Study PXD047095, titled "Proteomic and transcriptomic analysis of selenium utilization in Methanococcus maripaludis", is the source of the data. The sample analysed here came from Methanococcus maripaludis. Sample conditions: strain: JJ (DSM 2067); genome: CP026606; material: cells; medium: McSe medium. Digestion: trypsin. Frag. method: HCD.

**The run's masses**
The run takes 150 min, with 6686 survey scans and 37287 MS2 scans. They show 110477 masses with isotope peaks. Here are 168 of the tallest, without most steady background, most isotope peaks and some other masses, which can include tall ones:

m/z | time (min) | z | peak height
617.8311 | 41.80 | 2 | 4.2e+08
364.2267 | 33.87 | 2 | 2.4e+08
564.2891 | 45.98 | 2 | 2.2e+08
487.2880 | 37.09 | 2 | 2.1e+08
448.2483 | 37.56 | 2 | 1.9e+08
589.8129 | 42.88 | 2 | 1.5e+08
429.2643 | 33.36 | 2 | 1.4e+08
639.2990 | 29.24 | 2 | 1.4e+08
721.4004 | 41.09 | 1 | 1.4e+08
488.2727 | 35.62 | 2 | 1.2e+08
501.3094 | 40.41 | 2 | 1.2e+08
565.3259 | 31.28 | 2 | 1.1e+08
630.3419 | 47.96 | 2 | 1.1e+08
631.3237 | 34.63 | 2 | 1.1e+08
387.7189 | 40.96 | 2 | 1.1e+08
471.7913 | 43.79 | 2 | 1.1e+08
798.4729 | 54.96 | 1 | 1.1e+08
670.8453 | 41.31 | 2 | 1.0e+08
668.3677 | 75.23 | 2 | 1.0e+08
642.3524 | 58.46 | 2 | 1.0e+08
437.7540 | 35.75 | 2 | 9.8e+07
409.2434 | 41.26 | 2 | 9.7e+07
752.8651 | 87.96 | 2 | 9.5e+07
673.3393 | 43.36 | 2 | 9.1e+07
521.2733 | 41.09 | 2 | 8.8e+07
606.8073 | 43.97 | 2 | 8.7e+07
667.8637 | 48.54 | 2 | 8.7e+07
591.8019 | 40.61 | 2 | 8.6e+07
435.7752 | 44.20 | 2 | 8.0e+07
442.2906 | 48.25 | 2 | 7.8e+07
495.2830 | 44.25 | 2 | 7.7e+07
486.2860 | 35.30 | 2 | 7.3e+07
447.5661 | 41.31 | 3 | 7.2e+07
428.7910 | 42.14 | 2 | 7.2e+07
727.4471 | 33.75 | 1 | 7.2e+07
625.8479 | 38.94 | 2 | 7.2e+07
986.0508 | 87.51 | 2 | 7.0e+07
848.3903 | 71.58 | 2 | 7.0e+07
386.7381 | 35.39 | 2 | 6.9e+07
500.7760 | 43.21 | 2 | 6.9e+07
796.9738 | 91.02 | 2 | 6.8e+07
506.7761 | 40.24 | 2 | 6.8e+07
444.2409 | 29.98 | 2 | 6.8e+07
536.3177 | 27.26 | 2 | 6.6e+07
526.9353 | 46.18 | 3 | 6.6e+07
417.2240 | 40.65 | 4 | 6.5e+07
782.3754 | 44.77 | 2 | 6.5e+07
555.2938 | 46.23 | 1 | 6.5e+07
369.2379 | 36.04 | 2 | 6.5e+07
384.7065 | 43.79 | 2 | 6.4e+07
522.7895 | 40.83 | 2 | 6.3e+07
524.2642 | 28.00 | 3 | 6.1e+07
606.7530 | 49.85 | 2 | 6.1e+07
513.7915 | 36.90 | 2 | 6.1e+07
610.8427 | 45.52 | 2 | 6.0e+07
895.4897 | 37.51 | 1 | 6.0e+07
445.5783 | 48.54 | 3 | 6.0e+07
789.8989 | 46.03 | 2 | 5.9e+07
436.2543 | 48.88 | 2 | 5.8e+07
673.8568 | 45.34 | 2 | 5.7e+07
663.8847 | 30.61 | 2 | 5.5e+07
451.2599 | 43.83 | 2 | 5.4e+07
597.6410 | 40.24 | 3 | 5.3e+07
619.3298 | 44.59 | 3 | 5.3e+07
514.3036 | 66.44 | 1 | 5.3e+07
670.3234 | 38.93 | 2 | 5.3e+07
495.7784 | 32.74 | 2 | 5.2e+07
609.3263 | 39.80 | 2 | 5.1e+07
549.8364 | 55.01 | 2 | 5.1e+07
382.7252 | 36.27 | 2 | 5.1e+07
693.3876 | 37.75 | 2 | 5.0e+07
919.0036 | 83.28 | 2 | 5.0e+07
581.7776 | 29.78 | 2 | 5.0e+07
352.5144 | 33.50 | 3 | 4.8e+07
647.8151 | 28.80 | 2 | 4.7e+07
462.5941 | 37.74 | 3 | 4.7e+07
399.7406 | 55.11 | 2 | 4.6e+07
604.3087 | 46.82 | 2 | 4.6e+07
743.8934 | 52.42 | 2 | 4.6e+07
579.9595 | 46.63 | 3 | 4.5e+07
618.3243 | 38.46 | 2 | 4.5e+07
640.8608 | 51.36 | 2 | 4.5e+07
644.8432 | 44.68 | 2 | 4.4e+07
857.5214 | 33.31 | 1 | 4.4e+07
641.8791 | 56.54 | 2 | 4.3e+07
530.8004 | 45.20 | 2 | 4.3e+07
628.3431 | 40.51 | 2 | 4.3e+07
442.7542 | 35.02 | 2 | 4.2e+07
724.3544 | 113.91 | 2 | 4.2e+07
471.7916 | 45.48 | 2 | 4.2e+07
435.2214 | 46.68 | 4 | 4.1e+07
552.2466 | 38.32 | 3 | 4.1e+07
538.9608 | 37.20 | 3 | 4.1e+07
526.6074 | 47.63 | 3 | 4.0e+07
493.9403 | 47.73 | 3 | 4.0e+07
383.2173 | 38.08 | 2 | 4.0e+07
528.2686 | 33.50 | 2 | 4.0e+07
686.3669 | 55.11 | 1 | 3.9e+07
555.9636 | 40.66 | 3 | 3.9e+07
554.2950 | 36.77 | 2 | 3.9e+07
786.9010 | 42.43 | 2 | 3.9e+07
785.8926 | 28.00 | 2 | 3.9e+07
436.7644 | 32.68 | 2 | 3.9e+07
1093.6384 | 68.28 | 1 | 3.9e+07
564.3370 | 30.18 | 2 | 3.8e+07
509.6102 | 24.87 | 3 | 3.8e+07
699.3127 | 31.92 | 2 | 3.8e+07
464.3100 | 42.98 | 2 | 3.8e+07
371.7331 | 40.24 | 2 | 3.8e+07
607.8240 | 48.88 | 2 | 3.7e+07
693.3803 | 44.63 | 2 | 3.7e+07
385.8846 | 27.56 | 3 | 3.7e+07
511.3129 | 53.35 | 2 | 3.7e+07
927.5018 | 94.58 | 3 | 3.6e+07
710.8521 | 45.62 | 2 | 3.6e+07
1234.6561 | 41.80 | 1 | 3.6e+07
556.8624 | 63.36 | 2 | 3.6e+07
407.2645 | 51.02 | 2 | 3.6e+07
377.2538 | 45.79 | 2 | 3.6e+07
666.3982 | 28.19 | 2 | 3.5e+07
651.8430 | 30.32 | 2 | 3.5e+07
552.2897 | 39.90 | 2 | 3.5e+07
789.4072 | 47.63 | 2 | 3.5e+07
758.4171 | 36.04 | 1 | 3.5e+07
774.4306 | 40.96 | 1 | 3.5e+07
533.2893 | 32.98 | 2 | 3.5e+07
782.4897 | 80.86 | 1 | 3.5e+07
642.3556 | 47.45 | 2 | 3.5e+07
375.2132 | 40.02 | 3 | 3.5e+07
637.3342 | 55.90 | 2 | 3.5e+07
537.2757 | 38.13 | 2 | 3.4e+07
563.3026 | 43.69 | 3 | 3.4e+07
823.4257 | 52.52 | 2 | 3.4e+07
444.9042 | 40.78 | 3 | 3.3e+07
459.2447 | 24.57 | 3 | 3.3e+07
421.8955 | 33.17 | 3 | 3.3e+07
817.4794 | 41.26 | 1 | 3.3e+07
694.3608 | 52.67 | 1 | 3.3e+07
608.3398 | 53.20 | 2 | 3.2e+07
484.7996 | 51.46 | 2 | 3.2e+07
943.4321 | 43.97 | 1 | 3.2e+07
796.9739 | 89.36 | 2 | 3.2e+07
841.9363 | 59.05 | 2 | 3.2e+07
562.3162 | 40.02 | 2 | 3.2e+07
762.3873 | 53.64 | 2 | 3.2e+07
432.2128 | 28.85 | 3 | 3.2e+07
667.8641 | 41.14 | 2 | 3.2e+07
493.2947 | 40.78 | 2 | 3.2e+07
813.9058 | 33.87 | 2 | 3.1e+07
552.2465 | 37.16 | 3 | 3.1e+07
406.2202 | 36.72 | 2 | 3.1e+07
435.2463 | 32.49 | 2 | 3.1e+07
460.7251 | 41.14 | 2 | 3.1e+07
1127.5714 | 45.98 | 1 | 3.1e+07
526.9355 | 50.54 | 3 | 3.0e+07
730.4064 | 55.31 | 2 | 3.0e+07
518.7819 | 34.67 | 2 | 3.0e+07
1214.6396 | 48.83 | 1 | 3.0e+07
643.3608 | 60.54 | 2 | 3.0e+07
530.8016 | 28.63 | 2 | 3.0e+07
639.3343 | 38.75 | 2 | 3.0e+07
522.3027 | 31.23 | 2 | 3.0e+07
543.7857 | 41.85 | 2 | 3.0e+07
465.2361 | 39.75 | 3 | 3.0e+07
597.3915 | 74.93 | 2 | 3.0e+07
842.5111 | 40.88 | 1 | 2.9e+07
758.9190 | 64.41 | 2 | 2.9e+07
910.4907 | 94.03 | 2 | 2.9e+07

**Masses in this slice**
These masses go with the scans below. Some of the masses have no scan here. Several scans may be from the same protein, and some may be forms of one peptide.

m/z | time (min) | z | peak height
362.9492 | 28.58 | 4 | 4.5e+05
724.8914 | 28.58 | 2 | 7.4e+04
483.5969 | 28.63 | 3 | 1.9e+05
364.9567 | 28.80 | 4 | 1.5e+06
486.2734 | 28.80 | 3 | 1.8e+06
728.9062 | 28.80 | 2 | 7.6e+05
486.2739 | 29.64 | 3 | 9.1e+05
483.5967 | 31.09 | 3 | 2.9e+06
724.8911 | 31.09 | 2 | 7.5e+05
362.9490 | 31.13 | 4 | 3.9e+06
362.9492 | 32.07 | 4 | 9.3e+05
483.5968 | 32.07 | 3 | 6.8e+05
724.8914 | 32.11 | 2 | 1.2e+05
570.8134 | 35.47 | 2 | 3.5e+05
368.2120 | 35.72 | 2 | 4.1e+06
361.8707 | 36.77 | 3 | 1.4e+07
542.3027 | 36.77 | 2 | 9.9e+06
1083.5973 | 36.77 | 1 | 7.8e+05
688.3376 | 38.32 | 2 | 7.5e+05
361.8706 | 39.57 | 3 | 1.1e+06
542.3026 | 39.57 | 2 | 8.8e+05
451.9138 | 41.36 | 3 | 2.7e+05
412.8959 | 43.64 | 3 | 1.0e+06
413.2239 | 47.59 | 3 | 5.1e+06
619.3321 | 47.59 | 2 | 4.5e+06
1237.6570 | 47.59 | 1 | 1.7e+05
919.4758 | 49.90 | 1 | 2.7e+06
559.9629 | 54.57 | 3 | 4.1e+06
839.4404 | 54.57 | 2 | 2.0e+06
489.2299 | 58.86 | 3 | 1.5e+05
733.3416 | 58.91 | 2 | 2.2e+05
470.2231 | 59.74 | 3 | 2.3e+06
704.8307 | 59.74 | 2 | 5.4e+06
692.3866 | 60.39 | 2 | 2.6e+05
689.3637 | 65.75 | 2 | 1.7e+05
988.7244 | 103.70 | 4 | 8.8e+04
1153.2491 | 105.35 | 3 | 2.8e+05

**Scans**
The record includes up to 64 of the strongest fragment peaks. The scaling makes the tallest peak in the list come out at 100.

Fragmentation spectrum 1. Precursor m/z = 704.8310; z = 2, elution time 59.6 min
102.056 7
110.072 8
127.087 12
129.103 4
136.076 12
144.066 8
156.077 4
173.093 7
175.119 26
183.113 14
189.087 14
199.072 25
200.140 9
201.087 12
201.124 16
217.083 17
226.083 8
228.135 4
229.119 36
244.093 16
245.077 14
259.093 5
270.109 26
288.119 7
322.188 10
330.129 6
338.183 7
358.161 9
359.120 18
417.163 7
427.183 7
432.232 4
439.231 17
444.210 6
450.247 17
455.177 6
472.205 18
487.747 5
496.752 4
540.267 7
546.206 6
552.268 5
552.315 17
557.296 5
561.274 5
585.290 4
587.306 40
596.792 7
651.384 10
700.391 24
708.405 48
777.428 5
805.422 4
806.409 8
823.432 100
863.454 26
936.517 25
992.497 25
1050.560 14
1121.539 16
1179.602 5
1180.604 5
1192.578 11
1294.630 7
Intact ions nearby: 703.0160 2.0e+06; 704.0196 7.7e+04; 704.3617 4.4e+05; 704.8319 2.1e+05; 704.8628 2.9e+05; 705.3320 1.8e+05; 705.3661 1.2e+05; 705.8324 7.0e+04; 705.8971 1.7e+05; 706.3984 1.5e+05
Peak assignments: y_1 at 175.12, y_2 at 322.19, y_3 at 450.25, y_4 at 587.31, y_5 at 700.39, y_6 at 863.45, y_6^2 at 432.23, y_7 at 992.50, y_7^2 at 496.75, y_8 at 1121.54, y_8^2 at 561.27, y_9 at 1192.58, y_9^2 at 596.79, b_2 at 217.08, b_3 at 288.12, b_4 at 417.16, b_5 at 546.21, y_7-H2O^2 at 487.75, y_8-H2O^2 at 552.27, b_2-H2O at 199.07, b_3-H2O at 270.11, a_2 at 189.09, int. AEE at 330.13, Imm-E at 102.06, Imm-H at 110.07, Imm-Y at 136.08
Candidate: DTAEEYLHQFR (confidence 99%)

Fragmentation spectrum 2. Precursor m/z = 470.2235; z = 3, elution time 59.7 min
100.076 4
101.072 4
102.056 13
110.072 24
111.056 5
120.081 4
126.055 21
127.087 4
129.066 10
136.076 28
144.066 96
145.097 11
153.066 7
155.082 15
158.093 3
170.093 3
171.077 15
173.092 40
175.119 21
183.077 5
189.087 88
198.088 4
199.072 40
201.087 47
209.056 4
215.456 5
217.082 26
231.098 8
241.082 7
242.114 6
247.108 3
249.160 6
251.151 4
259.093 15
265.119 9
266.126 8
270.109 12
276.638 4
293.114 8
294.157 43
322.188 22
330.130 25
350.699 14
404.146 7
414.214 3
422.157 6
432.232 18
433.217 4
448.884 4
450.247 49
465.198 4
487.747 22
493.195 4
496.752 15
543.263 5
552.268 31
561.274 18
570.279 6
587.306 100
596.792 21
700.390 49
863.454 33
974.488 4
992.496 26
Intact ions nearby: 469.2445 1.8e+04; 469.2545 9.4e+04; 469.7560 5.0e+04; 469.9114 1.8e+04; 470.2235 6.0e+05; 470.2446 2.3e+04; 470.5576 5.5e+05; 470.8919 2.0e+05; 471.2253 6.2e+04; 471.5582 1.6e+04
The same neutral mass as scan 1, at another charge and at about the same time. The peaks in common include scan 1's y_4, y_5, y_6, y_6^2, y_7, y_7^2, y_8^2 and y_9^2.
Peak assignments: y_1 at 175.12, y_2 at 322.19, y_3 at 450.25, y_4 at 587.31, y_4^2 at 294.16, y_5 at 700.39, y_5^2 at 350.70, y_6 at 863.45, y_6^2 at 432.23, y_7 at 992.50, y_7^2 at 496.75, y_8^2 at 561.27, y_9^2 at 596.79, b_2 at 217.08, y_1-NH3 at 158.09, y_3-NH3 at 433.22, y_4-NH3 at 570.28, y_7-H2O at 974.49, y_7-H2O^2 at 487.75, y_8-H2O^2 at 552.27, b_2-H2O at 199.07, b_3-H2O at 270.11, a_2 at 189.09, int. TA-CO at 145.10, int. TA-H2O at 155.08, int. TA at 173.09, int. AE-H2O at 183.08, int. AE at 201.09, int. EE-CO at 231.10, int. EE-H2O at 241.08, int. LH at 251.15, int. EE at 259.09, int. EY-CO at 265.12, int. HQ at 266.13, int. EY at 293.11, int. AEE at 330.13, int. EEY-H2O at 404.15, int. YLH at 414.21, int. EEY at 422.16, int. AEEY at 493.20, Imm-Q at 101.07, Imm-E at 102.06, Imm-H at 110.07, Imm-F at 120.08, Imm-Y at 136.08
Candidate: DTAEEYLHQFR (confidence 99%)

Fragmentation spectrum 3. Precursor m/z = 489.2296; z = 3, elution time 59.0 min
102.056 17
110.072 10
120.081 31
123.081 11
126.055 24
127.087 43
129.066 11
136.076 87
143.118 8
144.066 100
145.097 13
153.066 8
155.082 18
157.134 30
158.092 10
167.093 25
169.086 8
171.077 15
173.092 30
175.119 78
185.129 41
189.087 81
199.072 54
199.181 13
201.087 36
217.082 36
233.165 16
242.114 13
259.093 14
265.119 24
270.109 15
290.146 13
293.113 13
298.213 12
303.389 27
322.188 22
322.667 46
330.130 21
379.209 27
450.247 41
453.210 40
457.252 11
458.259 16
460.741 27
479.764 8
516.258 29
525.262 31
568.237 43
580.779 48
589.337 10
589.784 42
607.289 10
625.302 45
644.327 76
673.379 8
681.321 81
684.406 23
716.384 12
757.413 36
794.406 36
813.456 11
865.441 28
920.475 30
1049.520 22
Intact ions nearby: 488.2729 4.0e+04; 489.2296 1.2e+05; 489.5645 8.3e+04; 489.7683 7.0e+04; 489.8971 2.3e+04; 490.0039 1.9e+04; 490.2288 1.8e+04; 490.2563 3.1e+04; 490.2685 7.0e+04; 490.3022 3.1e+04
Against scan 2, this peptide measures about 57.02 Da heavier. The peaks in common include scan 2's b_2, y_1, y_2 and y_3. Shifted by that mass, divided by the ion's charge: that scan's y_4 to 644.33, y_4^2 to 322.67, y_5 to 757.41, y_5^2 to 379.21, y_6 to 920.48.
Peak assignments: y_1 at 175.12, y_2 at 322.19, y_3 at 450.25, y_4 at 644.33, y_4^2 at 322.67, y_5 at 757.41, y_5^2 at 379.21, y_6 at 920.48, y_6^2 at 460.74, y_7 at 1049.52, y_7^2 at 525.26, y_8^2 at 589.78, y_9^2 at 625.30, b_2 at 217.08, y_1-NH3 at 158.09, y_7-H2O^2 at 516.26, y_8-H2O^2 at 580.78, b_2-H2O at 199.07, b_3-H2O at 270.11, a_2 at 189.09, int. TA-CO at 145.10, int. TA-H2O at 155.08, int. TA at 173.09, int. AE at 201.09, int. EE at 259.09, int. EY-CO at 265.12, int. EY at 293.11, int. AEE at 330.13, Imm-E at 102.06, Imm-H at 110.07, Imm-F at 120.08, Imm-Y at 136.08
Candidate: DTAEEYLH(+57.02)QFR (confidence 90%)

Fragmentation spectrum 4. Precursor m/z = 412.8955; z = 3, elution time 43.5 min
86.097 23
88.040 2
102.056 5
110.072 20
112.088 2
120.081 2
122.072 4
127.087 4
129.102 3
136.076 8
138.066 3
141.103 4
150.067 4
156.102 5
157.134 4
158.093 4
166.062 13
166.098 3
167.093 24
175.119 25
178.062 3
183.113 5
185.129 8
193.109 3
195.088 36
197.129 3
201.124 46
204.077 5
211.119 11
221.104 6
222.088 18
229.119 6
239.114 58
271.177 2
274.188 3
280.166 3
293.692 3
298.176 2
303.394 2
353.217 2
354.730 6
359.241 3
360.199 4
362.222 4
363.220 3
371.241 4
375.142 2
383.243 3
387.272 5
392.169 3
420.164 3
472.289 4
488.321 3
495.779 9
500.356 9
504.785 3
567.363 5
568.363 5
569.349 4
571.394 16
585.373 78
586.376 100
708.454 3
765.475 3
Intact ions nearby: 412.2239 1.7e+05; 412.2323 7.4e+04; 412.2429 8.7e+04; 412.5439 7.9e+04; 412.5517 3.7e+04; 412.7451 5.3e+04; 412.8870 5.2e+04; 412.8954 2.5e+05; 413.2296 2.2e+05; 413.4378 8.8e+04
Peak assignments: y_1 at 175.12, y_2 at 274.19, y_3 at 387.27, y_4 at 500.36, y_5 at 571.39, y_6 at 708.45, y_6^2 at 354.73, y_7 at 765.48, y_7^2 at 383.24, y_9^2 at 504.79, b_2 at 229.12, y_1-NH3 at 158.09, y_9-H2O^2 at 495.78, a_1 at 88.04, a_2 at 201.12, Imm-L/I at 86.10, Imm-E at 102.06, Imm-H at 110.07, Imm-R-NH3 at 112.09
Candidate: DIENGHALIVR (confidence 99%)

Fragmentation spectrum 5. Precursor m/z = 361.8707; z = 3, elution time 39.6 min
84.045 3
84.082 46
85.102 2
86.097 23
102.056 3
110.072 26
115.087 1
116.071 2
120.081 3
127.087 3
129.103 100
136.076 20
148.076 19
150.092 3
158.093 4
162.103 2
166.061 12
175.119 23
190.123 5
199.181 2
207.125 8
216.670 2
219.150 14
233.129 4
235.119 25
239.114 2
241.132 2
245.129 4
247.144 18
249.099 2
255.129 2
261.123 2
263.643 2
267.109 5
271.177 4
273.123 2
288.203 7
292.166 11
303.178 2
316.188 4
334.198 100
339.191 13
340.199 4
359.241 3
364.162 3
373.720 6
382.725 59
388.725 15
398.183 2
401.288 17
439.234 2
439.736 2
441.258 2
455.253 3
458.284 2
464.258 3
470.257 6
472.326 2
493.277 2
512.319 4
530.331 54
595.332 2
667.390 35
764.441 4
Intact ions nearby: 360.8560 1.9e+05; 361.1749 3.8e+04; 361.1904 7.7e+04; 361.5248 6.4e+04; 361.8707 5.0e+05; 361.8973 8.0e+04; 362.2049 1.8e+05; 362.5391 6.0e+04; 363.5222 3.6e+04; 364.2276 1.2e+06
Peak assignments: y_1 at 175.12, y_2 at 288.20, y_3 at 401.29, y_4 at 530.33, y_6 at 764.44, y_6^2 at 382.73, y_7^2 at 464.26, b_7^2 at 455.25, y_1-NH3 at 158.09, y_2-NH3 at 271.18, y_4-H2O at 512.32, y_6-H2O^2 at 373.72, Imm-E-H2O at 84.05, Imm-L/I at 86.10, Imm-E at 102.06, Imm-F at 120.08, Imm-Y at 136.08
Candidate: RYSFEILR (confidence 99%)

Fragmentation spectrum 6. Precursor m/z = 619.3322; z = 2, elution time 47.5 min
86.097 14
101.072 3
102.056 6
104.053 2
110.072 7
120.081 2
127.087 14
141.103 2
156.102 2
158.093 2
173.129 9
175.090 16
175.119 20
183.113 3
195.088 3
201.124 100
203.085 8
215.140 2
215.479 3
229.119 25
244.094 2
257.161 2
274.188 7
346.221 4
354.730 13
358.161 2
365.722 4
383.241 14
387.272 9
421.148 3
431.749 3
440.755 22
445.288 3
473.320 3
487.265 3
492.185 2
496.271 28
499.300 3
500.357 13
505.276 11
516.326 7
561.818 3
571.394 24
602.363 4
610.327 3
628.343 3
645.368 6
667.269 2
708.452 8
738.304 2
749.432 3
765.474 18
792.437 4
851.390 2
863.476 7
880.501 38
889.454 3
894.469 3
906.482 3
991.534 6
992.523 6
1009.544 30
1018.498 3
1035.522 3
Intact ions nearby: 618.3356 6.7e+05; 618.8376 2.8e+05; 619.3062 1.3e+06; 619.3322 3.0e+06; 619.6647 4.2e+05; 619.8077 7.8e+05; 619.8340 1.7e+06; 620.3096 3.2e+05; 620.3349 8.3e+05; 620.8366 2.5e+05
Compared with scan 4, the neutral mass is about 0.99 Da heavier. Recurring here: scan 4's y_2, y_3, y_4, y_5, y_6, y_6^2, y_7 and y_7^2. Moved by the same mass, divided by the ion's charge: that scan's y_9^2 to 505.28.
Peak assignments: y_1 at 175.12, y_2 at 274.19, y_3 at 387.27, y_4 at 500.36, y_5 at 571.39, y_6 at 708.45, y_6^2 at 354.73, y_7 at 765.47, y_7^2 at 383.24, y_8 at 880.50, y_8^2 at 440.76, y_9 at 1009.54, y_9^2 at 505.28, y_10^2 at 561.82, b_2 at 229.12, b_3 at 358.16, b_6 at 667.27, b_7 at 738.30, b_8 at 851.39, y_1-NH3 at 158.09, y_2-NH3 at 257.16, y_6-NH3^2 at 346.22, y_8-NH3 at 863.48, y_9-H2O at 991.53, y_9-NH3 at 992.52, y_9-H2O^2 at 496.27, a_2 at 201.12, precursor-H2O^2 at 610.33, int. GH at 195.09, Imm-L/I at 86.10, Imm-E at 102.06, Imm-H at 110.07
Candidate: DIEN(+0.98)GHALIVR (confidence 99%)

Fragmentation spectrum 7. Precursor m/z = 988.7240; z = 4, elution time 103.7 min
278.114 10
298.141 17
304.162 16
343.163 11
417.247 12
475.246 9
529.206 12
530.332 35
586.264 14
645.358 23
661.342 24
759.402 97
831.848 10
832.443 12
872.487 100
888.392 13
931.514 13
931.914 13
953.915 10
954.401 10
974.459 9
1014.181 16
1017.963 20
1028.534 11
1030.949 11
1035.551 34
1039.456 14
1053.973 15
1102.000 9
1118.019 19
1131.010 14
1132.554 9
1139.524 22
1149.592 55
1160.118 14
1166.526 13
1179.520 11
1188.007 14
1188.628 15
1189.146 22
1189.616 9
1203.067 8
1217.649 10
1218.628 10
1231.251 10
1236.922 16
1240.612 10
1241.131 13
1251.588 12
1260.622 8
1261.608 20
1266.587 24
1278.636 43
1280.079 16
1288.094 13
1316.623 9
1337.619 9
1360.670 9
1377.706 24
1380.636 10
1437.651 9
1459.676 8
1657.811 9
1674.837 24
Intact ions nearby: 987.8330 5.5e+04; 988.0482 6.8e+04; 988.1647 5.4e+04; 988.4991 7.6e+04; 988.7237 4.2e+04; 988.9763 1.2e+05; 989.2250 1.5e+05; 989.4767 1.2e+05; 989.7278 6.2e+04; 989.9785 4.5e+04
Peak assignments: y_2 at 304.16, y_3 at 417.25, y_4 at 530.33, y_5 at 645.36, y_6 at 759.40, y_7 at 872.49, y_8 at 1035.55, y_9 at 1149.59, y_10 at 1278.64, y_11 at 1377.71, y_14 at 1674.84, b_17^2 at 931.91, b_19^2 at 1053.97, b_20^2 at 1139.52, b_23^2 at 1288.09, b_24^2 at 1337.62, y_10-H2O at 1260.62, y_10-NH3 at 1261.61, y_11-NH3 at 1360.67, y_14-NH3 at 1657.81, b_20-NH3^2 at 1131.01, int. NY at 278.11, int. PAE at 298.14, int. VEN at 343.16, int. SHHI at 475.25
Candidate: SIGDESVC(+57.02)EDRPGVSHHIMK(+43.01)PAEVENYLNDLLER (confidence 40%) / something else (confidence 60%)

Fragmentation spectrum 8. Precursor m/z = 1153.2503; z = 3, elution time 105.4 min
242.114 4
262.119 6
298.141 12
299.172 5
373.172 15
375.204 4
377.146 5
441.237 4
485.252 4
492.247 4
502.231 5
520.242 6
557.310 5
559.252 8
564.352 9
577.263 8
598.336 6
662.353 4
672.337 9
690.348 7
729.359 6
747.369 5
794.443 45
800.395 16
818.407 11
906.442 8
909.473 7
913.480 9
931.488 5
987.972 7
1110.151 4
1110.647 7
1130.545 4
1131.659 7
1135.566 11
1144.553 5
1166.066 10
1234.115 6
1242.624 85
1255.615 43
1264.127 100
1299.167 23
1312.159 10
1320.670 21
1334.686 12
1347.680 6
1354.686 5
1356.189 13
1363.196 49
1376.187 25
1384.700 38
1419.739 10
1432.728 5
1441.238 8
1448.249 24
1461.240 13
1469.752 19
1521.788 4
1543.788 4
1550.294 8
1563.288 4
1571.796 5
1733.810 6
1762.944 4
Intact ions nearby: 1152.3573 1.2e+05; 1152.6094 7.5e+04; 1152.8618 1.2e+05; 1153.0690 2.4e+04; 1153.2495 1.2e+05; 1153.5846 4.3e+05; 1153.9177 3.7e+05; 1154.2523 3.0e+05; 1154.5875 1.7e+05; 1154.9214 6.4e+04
Peak assignments: y_4 at 564.35, y_6 at 794.44, y_7 at 909.47, y_9 at 1135.57, y_15^2 at 906.44, y_16^2 at 987.97, y_18^2 at 1130.55, y_19^2 at 1166.07, y_21^2 at 1264.13, y_22^2 at 1320.67, y_23^2 at 1356.19, y_24^2 at 1384.70, y_25^2 at 1441.24, y_26^2 at 1469.75, y_28^2 at 1571.80, b_4 at 373.17, b_5 at 520.24, b_6 at 577.26, b_7 at 690.35, b_8 at 747.37, b_9 at 818.41, b_10 at 931.49, y_21-NH3^2 at 1255.62, y_22-NH3^2 at 1312.16, y_23-NH3^2 at 1347.68, y_24-NH3^2 at 1376.19, y_25-NH3^2 at 1432.73, y_26-NH3^2 at 1461.24, y_28-NH3^2 at 1563.29, b_3-H2O at 298.14, b_5-H2O at 502.23, b_6-H2O at 559.25, b_7-H2O at 672.34, b_8-H2O at 729.36, b_9-H2O at 800.40, b_10-H2O at 913.48, a_5 at 492.25, a_7 at 662.35, int. GFG at 262.12, int. GLGA at 299.17, int. GFGL at 375.20
Candidate: DTVGFGLGALPVANK(+43.01)YGFC(+57.02)VGRPEDTEIIYR (confidence 80%) / something else (confidence 20%)

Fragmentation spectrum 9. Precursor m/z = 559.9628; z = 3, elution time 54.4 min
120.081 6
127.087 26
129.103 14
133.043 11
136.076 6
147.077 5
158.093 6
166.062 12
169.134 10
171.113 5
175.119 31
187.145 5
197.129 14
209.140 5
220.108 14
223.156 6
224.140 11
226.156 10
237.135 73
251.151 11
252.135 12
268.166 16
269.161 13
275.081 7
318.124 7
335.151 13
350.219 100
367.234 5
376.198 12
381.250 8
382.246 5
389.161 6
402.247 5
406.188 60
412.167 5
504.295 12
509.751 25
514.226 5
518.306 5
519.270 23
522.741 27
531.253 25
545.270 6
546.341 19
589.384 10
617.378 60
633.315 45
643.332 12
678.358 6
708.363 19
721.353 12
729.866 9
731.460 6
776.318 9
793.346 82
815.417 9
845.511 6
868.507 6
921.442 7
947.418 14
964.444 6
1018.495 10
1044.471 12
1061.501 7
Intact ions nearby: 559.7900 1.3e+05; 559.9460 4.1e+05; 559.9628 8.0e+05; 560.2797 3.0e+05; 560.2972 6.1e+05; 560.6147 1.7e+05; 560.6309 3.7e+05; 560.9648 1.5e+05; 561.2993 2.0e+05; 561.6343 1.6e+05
Peak assignments: y_1 at 175.12, y_2 at 335.15, y_3 at 406.19, y_4 at 519.27, y_5 at 633.32, y_6 at 793.35, y_7 at 964.44, y_8 at 1061.50, y_8^2 at 531.25, b_2 at 237.14, b_3 at 350.22, b_4^2 at 224.14, b_5 at 546.34, b_6 at 617.38, y_1-NH3 at 158.09, y_2-NH3 at 318.12, y_3-NH3 at 389.16, y_6-NH3 at 776.32, y_7-NH3 at 947.42, y_8-NH3 at 1044.47, y_8-NH3^2 at 522.74, b_8-NH3 at 868.51, a_2 at 209.14, a_6 at 589.38, int. PV-CO at 169.13, int. VA at 171.11, int. PV at 197.13, int. HL-CO at 223.16, int. HL at 251.15, int. PVA at 268.17, int. PK(+43.01) at 269.16, int. C(+57.02)N at 275.08, int. LPVA at 381.25, Imm-C(cam) at 133.04
Candidate: VHLPVAPK(+43.01)C(+57.02)NIAC(+57.02)R (confidence 90%)

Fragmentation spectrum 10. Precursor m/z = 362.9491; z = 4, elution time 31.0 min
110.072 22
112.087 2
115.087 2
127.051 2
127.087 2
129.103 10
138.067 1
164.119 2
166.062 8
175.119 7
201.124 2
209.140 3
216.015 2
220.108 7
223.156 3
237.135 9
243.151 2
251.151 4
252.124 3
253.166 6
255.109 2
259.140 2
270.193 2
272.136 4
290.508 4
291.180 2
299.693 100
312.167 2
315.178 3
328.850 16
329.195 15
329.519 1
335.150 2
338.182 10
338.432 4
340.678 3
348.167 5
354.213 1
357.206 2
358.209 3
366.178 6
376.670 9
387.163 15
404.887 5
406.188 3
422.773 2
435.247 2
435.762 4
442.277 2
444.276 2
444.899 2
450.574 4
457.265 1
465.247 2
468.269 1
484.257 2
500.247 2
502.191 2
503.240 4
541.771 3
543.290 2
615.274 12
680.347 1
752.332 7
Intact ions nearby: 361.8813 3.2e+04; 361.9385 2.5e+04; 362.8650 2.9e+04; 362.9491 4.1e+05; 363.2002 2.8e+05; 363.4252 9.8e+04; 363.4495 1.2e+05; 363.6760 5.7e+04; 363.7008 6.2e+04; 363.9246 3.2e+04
Peak assignments: y_1 at 175.12, y_3 at 329.20, y_4^2 at 243.15, y_5^2 at 299.69, y_6^2 at 357.21, y_7^3 at 290.51, y_8^3 at 328.85, y_10^3 at 404.89, y_11^3 at 450.57, y_11^4 at 338.18, b_2 at 237.14, b_4 at 465.25, y_3-NH3 at 312.17, y_4-NH3 at 468.27, y_5-NH3^2 at 291.18, y_8-NH3^2 at 484.26, y_9-NH3^2 at 541.77, a_2 at 209.14, int. HL-CO at 223.16, int. HL at 251.15, int. IR at 270.19, int. DR at 272.14, int. HLD at 366.18, int. DDR at 387.16, int. LDDR at 500.25, int. DDRD at 502.19, Imm-H at 110.07, Imm-R-NH3 at 112.09, y_11^4 M+1 at 338.43
Candidate: VHLDDRDIRPGR (confidence 99%)

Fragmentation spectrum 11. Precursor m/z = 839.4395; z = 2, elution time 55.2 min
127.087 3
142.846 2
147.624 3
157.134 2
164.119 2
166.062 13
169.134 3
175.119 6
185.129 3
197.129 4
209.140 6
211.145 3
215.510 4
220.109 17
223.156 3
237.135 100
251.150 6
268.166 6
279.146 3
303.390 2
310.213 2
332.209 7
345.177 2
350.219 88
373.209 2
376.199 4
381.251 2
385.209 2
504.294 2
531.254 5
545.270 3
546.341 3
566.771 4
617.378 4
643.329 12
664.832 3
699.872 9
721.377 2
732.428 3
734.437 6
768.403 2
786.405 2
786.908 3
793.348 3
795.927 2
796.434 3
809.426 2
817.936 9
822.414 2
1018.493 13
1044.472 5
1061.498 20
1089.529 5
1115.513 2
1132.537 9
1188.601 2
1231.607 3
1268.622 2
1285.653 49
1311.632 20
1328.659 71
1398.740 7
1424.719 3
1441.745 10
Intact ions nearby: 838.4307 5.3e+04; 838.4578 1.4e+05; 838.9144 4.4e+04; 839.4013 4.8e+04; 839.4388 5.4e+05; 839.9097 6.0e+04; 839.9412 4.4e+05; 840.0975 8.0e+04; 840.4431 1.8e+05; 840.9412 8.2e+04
The same neutral mass as scan 9, at another charge. Recurring here: that scan's b_2, b_3, b_5, b_6, y_1, y_6, y_8 and y_8^2.
Peak assignments: y_1 at 175.12, y_6 at 793.35, y_8 at 1061.50, y_8^2 at 531.25, y_9 at 1132.54, y_9^2 at 566.77, y_10 at 1231.61, y_11 at 1328.66, y_11^2 at 664.83, y_12 at 1441.75, y_12^2 at 721.38, b_2 at 237.14, b_3 at 350.22, b_5 at 546.34, b_6 at 617.38, y_8-NH3 at 1044.47, y_9-NH3 at 1115.51, y_11-NH3 at 1311.63, y_12-NH3 at 1424.72, b_3-H2O at 332.21, a_2 at 209.14, int. IA-CO at 157.13, int. PV-CO at 169.13, int. IA at 185.13, int. PV at 197.13, int. LP at 211.15, int. HL-CO at 223.16, int. HL at 251.15, int. PVA at 268.17, int. LPV at 310.21, int. LPVA at 381.25
Candidate: VHLPVAPK(+43.01)C(+57.02)NIAC(+57.02)R (confidence 85%) / something else (confidence 15%)

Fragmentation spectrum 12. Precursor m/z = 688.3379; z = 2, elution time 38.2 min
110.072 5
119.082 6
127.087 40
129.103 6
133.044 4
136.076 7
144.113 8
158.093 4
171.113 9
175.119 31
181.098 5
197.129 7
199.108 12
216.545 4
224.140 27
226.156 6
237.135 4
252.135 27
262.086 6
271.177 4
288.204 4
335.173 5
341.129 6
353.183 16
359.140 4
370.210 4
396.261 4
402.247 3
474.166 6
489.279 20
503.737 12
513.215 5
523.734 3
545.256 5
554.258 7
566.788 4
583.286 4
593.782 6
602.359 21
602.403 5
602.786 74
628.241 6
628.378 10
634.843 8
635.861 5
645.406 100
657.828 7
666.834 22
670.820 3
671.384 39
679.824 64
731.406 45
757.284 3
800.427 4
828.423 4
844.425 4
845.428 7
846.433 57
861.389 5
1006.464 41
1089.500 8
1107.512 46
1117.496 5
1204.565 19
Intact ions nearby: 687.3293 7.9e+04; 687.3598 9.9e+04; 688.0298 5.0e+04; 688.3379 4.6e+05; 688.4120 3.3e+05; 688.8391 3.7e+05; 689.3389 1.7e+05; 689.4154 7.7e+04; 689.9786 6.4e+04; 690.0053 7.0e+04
Peak assignments: y_1 at 175.12, y_2 at 288.20, y_3 at 402.25, y_4 at 489.28, y_5 at 602.36, y_6 at 731.41, y_7 at 846.43, y_8 at 1006.46, y_8^2 at 503.74, y_9 at 1107.51, y_9^2 at 554.26, y_10 at 1204.57, y_10^2 at 602.79, b_3 at 370.21, y_1-NH3 at 158.09, y_2-NH3 at 271.18, y_7-H2O at 828.42, y_9-H2O at 1089.50, y_9-H2O^2 at 545.26, y_10-H2O^2 at 593.78, b_2-NH3 at 252.14, b_3-NH3 at 353.18, b_4-NH3 at 513.22, b_5-NH3 at 628.24, b_6-NH3 at 757.28, a_1 at 144.11, precursor-NH3^2 at 679.82, int. PT-CO at 171.11, int. PT-H2O at 181.10, int. PT at 199.11, int. TC(+57.02) at 262.09, int. PTC(+57.02)-H2O at 341.13, int. PTC(+57.02) at 359.14, int. PTC(+57.02)D at 474.17, Imm-C(cam) at 133.04
Candidate: K(+43.01)PTC(+57.02)DEISNIR (confidence 90%)

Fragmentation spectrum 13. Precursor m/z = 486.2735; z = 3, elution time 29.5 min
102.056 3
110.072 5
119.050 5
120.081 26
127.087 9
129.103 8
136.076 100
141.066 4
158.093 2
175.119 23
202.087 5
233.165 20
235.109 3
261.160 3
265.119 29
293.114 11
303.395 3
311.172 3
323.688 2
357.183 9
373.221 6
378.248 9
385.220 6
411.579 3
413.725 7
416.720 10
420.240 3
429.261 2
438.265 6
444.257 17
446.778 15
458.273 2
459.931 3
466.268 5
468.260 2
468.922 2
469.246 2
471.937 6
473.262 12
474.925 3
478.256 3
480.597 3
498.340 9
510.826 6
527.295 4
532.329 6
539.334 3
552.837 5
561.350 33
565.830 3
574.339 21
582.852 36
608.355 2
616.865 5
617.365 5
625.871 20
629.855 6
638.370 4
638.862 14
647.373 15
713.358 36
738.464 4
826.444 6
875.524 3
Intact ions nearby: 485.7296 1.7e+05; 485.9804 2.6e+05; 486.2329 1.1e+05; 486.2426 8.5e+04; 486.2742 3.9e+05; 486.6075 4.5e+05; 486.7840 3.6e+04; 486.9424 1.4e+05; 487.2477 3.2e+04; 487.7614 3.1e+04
Peak assignments: y_1 at 175.12, y_4 at 498.34, y_6^2 at 378.25, y_7^2 at 446.78, y_8^2 at 532.33, y_9^2 at 582.85, y_10^2 at 647.37, b_2 at 293.11, y_1-NH3 at 158.09, y_6-NH3 at 738.46, y_7-NH3 at 875.52, y_7-NH3^2 at 438.27, y_9-NH3^2 at 574.34, y_10-H2O^2 at 638.37, y_10-NH3^2 at 638.86, a_2 at 265.12, precursor-NH3^3 at 480.60, Imm-E at 102.06, Imm-H at 110.07, Imm-Y at 136.08
Candidate: YETK(+43.01)HTRPLIR (confidence 90%)

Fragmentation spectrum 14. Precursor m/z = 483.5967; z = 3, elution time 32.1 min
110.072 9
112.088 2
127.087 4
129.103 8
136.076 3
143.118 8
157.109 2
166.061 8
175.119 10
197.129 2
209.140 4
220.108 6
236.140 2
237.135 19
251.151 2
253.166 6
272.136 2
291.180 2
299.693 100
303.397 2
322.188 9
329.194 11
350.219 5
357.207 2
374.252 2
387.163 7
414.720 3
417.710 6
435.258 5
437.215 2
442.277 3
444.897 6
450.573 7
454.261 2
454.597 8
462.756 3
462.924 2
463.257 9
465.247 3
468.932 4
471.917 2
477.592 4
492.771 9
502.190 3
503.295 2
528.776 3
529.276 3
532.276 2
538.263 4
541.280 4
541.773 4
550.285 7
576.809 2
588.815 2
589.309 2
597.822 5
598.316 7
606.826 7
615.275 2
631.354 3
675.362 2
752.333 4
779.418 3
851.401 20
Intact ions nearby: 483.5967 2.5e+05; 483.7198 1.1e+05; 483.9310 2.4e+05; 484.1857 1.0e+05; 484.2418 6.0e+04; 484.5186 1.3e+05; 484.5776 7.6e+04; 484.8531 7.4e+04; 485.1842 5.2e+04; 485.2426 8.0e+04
Same neutral mass as scan 10, at another charge. Recurring here: scan 10's b_2, b_4, y_1, y_3, y_5^2, y_6^2 and y_11^3.
Peak assignments: y_1 at 175.12, y_3 at 329.19, y_5^2 at 299.69, y_6^2 at 357.21, y_7^2 at 435.26, y_8^2 at 492.77, y_9^2 at 550.29, y_10^2 at 606.83, y_11^2 at 675.36, y_11^3 at 450.57, b_2 at 237.14, b_3 at 350.22, b_4 at 465.25, b_7 at 851.40, y_1-H2O at 157.11, y_5-NH3^2 at 291.18, y_9-H2O^2 at 541.28, y_9-NH3^2 at 541.77, y_10-H2O^2 at 597.82, y_10-NH3^2 at 598.32, a_2 at 209.14, precursor-H2O^3 at 477.59, int. HL at 251.15, int. DR at 272.14, int. DDR at 387.16, int. DDRD at 502.19, Imm-H at 110.07, Imm-R-NH3 at 112.09
Candidate: VHLDDRDIRPGR (confidence 99%)

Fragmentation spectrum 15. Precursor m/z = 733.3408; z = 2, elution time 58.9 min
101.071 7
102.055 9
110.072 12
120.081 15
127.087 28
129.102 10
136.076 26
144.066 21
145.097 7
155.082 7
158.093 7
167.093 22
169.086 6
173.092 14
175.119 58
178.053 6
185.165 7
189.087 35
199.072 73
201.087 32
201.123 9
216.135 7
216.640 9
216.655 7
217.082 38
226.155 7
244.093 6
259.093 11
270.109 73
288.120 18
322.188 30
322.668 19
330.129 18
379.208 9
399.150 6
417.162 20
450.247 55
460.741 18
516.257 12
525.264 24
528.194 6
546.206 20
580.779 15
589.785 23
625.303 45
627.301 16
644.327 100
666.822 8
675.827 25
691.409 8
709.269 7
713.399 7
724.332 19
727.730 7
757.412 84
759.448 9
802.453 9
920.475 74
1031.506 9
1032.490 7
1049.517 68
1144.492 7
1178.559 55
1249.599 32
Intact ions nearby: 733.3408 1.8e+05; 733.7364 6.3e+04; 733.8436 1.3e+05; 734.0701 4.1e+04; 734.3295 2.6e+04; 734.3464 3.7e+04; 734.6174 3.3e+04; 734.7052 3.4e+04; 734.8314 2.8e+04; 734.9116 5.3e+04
The same neutral mass as scan 3, in a different charge state and at about the same time. Shared peaks include scan 3's y_5, y_5^2, y_6, y_6^2, y_7, y_7^2, y_8^2 and y_9^2.
Peak assignments: y_1 at 175.12, y_2 at 322.19, y_3 at 450.25, y_4 at 644.33, y_5 at 757.41, y_5^2 at 379.21, y_6 at 920.48, y_6^2 at 460.74, y_7 at 1049.52, y_7^2 at 525.26, y_8 at 1178.56, y_8^2 at 589.79, y_9 at 1249.60, y_9^2 at 625.30, y_10^2 at 675.83, b_2 at 217.08, b_3 at 288.12, b_4 at 417.16, b_5 at 546.21, b_6 at 709.27, b_9 at 1144.49, y_1-NH3 at 158.09, y_4-NH3 at 627.30, y_7-H2O at 1031.51, y_7-NH3 at 1032.49, y_7-H2O^2 at 516.26, y_8-H2O^2 at 580.78, y_10-H2O^2 at 666.82, b_2-H2O at 199.07, b_3-H2O at 270.11, b_4-H2O at 399.15, b_5-H2O at 528.19, a_2 at 189.09, precursor-H2O^2 at 724.33, int. TA-CO at 145.10, int. TA-H2O at 155.08, int. TA at 173.09, int. AE at 201.09, int. EE at 259.09, int. AEE at 330.13, Imm-Q at 101.07, Imm-E at 102.06, Imm-H at 110.07, Imm-F at 120.08, Imm-Y at 136.08
Candidate: DTAEEYLH(+57.02)QFR (confidence 90%)

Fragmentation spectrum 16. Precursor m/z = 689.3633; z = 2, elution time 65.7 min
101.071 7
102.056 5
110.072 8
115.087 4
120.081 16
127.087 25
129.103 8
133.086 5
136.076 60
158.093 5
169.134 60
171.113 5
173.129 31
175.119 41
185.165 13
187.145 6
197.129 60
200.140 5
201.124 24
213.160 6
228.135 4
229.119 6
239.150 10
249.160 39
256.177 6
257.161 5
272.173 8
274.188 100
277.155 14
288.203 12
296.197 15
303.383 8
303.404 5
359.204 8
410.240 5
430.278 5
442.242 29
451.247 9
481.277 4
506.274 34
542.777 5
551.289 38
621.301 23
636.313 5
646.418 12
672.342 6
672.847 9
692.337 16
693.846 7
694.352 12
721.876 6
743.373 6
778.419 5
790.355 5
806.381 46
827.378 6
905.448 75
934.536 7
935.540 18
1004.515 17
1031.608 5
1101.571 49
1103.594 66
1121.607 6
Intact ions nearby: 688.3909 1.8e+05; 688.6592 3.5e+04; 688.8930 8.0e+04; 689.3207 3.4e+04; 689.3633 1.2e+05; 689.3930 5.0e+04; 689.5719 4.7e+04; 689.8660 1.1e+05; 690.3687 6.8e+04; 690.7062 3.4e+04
Peak assignments: y_1 at 175.12, y_2 at 272.17, y_3 at 359.20, y_4 at 506.27, y_5 at 621.30, y_6 at 692.34, y_7 at 806.38, y_8 at 905.45, y_9 at 1004.52, y_10 at 1101.57, y_10^2 at 551.29, b_2 at 277.16, y_1-NH3 at 158.09, y_10-NH3^2 at 542.78, a_2 at 249.16, int. PV-CO at 169.13, int. PV at 197.13, int. PVV at 296.20, int. PVVN at 410.24, int. PVVNA at 481.28, Imm-F at 120.08, Imm-Y at 136.08
Candidate: LYPVVNADFSPR (confidence 99%)

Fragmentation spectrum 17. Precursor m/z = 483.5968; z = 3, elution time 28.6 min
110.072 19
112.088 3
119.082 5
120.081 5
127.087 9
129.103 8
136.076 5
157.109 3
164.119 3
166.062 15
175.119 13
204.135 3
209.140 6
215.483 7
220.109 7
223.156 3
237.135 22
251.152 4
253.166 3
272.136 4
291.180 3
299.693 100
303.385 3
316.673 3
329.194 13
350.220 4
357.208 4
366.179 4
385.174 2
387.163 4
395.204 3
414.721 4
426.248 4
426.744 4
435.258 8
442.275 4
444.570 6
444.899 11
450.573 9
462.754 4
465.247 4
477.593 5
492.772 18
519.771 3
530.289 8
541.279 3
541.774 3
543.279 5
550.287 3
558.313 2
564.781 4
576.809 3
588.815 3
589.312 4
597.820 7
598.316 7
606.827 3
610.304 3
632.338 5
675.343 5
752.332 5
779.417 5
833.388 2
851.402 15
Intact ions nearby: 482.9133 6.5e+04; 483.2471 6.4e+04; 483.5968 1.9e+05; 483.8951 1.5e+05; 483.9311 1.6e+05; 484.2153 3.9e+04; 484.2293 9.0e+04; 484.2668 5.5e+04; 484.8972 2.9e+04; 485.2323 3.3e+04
The same precursor as scan 14, but 3 min earlier. Shared peaks include scan 14's y_3, y_5^2, y_6^2, y_7^2, y_8^2, y_9^2, y_10^2 and y_11^3.
Peak assignments: y_1 at 175.12, y_3 at 329.19, y_5^2 at 299.69, y_6^2 at 357.21, y_7^2 at 435.26, y_8^2 at 492.77, y_9^2 at 550.29, y_10^2 at 606.83, y_11^3 at 450.57, b_2 at 237.14, b_3 at 350.22, b_4 at 465.25, b_7 at 851.40, y_1-H2O at 157.11, y_5-NH3^2 at 291.18, y_7-H2O^2 at 426.25, y_7-NH3^2 at 426.74, y_9-H2O^2 at 541.28, y_9-NH3^2 at 541.77, y_10-H2O^2 at 597.82, y_10-NH3^2 at 598.32, b_7-H2O at 833.39, a_2 at 209.14, precursor-H2O^3 at 477.59, int. HL-CO at 223.16, int. HL at 251.15, int. DR at 272.14, int. HLD at 366.18, int. DDR at 387.16, Imm-H at 110.07, Imm-R-NH3 at 112.09
Candidate: VHLDDRDIRPGR (confidence 99%)

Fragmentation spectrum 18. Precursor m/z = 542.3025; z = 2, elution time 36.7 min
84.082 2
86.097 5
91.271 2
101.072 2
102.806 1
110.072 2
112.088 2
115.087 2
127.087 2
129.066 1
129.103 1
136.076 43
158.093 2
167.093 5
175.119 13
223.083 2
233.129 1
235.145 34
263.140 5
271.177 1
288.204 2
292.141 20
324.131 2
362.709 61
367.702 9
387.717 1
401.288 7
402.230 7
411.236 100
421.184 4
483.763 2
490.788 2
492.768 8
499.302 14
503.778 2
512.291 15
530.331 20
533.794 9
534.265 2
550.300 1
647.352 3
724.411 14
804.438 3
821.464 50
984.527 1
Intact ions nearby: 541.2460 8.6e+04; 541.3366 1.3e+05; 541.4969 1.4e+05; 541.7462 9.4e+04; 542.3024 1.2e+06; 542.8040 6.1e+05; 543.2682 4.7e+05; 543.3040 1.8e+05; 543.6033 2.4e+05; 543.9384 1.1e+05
The same neutral mass as scan 5, in a different charge state, but 3 min earlier. The peaks in common include that scan's y_1, y_2, y_3 and y_4.
Peak assignments: y_1 at 175.12, y_2 at 288.20, y_3 at 401.29, y_4 at 530.33, y_1-NH3 at 158.09, y_2-NH3 at 271.18, precursor-NH3^2 at 533.79, Imm-L/I at 86.10, Imm-R-NH3 at 112.09, Imm-Y at 136.08
Candidate: RYSFEILR (confidence 98%)

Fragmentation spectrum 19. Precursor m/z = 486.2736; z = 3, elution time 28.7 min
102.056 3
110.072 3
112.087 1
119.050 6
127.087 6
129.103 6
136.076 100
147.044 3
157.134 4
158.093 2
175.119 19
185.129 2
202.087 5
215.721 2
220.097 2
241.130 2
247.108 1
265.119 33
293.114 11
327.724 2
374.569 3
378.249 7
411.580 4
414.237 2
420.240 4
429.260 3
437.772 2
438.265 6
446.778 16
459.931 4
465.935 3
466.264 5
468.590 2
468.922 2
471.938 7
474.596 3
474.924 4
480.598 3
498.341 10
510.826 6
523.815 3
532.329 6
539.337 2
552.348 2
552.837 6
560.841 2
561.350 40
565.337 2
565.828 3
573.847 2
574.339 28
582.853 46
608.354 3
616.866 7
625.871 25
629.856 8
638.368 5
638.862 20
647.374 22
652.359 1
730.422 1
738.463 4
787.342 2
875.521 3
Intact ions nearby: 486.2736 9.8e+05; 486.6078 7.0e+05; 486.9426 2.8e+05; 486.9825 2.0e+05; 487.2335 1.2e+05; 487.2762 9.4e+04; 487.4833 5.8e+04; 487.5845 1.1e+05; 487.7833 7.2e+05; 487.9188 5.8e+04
Same precursor as scan 13. Recurring here: that scan's b_2, y_1, y_4, y_6^2, y_7^2, y_8^2, y_9^2 and y_10^2.
Peak assignments: y_1 at 175.12, y_4 at 498.34, y_5^2 at 327.72, y_6^2 at 378.25, y_7^2 at 446.78, y_8^2 at 532.33, y_9^2 at 582.85, y_10^2 at 647.37, b_2 at 293.11, y_1-NH3 at 158.09, y_6-NH3 at 738.46, y_7-NH3 at 875.52, y_7-H2O^2 at 437.77, y_7-NH3^2 at 438.27, y_8-NH3^2 at 523.82, y_9-H2O^2 at 573.85, y_9-NH3^2 at 574.34, y_10-H2O^2 at 638.37, y_10-NH3^2 at 638.86, a_2 at 265.12, precursor-NH3^3 at 480.60, Imm-E at 102.06, Imm-H at 110.07, Imm-R-NH3 at 112.09, Imm-Y at 136.08
Candidate: YETK(+43.01)HTRPLIR (confidence 90%)

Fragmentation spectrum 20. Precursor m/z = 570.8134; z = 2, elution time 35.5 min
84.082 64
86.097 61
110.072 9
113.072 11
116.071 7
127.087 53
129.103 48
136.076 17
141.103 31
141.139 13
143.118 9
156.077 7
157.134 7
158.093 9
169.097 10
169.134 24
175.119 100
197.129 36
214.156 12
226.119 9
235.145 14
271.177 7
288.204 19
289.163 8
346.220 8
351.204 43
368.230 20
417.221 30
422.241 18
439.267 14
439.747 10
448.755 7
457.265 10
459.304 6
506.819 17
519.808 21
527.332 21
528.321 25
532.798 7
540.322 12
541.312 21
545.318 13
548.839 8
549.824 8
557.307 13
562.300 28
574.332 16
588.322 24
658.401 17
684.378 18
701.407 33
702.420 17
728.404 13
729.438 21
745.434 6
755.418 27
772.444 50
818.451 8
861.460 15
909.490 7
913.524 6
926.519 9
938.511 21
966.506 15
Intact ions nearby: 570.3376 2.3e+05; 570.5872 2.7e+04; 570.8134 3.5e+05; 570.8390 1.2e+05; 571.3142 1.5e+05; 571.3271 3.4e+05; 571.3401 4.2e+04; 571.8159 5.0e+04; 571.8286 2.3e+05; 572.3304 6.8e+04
Peak assignments: no ion series assigned
Candidate: no peptide assigned

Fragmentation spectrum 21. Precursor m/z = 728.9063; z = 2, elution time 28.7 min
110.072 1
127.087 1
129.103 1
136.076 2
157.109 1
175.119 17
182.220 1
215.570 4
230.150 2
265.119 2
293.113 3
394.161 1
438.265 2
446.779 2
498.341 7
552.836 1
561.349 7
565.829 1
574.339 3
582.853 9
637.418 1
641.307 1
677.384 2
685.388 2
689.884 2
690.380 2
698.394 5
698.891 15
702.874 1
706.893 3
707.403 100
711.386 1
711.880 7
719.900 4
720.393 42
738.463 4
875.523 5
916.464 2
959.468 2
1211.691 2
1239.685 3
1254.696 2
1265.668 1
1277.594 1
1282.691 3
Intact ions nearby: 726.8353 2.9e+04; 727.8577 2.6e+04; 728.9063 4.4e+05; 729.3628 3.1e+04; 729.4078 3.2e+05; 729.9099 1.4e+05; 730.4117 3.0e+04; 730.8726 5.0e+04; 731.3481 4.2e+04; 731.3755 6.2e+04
Same neutral mass as scan 13, in a different charge state. Shared peaks include that scan's b_2, y_1, y_4, y_7^2 and y_9^2.
Peak assignments: y_1 at 175.12, y_4 at 498.34, y_7^2 at 446.78, y_9^2 at 582.85, b_2 at 293.11, b_3 at 394.16, b_7 at 959.47, b_10 at 1282.69, y_1-H2O at 157.11, y_5-NH3 at 637.42, y_6-NH3 at 738.46, y_7-NH3 at 875.52, y_7-NH3^2 at 438.27, y_9-NH3^2 at 574.34, b_10-NH3 at 1265.67, a_2 at 265.12, a_10 at 1254.70, precursor-H2O^2 at 719.90, precursor-NH3^2 at 720.39, Imm-H at 110.07, Imm-Y at 136.08
Candidate: YETK(+43.01)HTRPLIR (confidence 90%)

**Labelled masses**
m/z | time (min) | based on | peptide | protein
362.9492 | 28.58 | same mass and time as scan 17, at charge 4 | VHLDDRDIRPGR | proS
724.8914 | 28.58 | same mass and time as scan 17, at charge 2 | VHLDDRDIRPGR | proS
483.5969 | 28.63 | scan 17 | VHLDDRDIRPGR | proS
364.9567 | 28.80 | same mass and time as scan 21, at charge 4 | YETK(+43.01)HTRPLIR | proS
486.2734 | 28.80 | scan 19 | YETK(+43.01)HTRPLIR | proS
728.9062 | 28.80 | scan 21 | YETK(+43.01)HTRPLIR | proS
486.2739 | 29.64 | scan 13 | YETK(+43.01)HTRPLIR | proS
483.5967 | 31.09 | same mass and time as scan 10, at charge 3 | VHLDDRDIRPGR | proS
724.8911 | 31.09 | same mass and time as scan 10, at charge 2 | VHLDDRDIRPGR | proS
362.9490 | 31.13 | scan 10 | VHLDDRDIRPGR | proS
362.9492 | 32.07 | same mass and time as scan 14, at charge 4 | VHLDDRDIRPGR | proS
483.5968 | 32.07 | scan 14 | VHLDDRDIRPGR | proS
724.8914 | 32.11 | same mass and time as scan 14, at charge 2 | VHLDDRDIRPGR | proS
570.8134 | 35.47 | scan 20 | unknown | -
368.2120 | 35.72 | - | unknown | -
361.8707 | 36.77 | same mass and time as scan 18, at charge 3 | RYSFEILR | proS
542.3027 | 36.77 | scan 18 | RYSFEILR | proS
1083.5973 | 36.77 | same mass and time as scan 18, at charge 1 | RYSFEILR | proS
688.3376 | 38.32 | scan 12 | K(+43.01)PTC(+57.02)DEISNIR | nifB
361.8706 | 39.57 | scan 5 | RYSFEILR | proS
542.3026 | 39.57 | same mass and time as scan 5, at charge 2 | RYSFEILR | proS
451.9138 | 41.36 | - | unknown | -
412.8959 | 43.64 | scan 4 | DIENGHALIVR | proS
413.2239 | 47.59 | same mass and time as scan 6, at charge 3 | DIEN(+0.98)GHALIVR | proS
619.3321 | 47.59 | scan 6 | DIEN(+0.98)GHALIVR | proS
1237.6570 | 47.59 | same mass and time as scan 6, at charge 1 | DIEN(+0.98)GHALIVR | proS
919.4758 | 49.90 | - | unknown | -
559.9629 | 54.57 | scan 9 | VHLPVAPK(+43.01)C(+57.02)NIAC(+57.02)R | nifB
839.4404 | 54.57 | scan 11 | VHLPVAPK(+43.01)C(+57.02)NIAC(+57.02)R | nifB
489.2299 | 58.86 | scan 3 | DTAEEYLH(+57.02)QFR | nifB
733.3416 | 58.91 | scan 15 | DTAEEYLH(+57.02)QFR | nifB
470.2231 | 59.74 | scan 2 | DTAEEYLHQFR | nifB
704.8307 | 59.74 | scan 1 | DTAEEYLHQFR | nifB
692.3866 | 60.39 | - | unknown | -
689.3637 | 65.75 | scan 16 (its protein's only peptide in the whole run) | LYPVVNADFSPR | ywqN (rests on one peptide)
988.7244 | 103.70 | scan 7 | SIGDESVC(+57.02)EDRPGVSHHIMK(+43.01)PAEVENYLNDLLER (only a guess) | nifB, if the peptide is right
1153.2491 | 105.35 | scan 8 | DTVGFGLGALPVANK(+43.01)YGFC(+57.02)VGRPEDTEIIYR (uncertain) | purL, if the peptide is right

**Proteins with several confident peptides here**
- Scans 1, 2, 3, 9, 11, 12 and 15: 3 peptides of FeMo cofactor biosynthesis protein NifB (nifB, A0A2L1C8R9). These scans cover residues 39-52 and 249-270 of its 306 residues. Scan 7 may belong here too.
- Scans 4, 5, 6, 10, 13, 14, 17, 18, 19 and 21: 4 peptides of Proline--tRNA ligase (proS, Q6LZD3). These scans cover residues 38-45, 133-143, 312-323 and 343-353 of its 460 residues.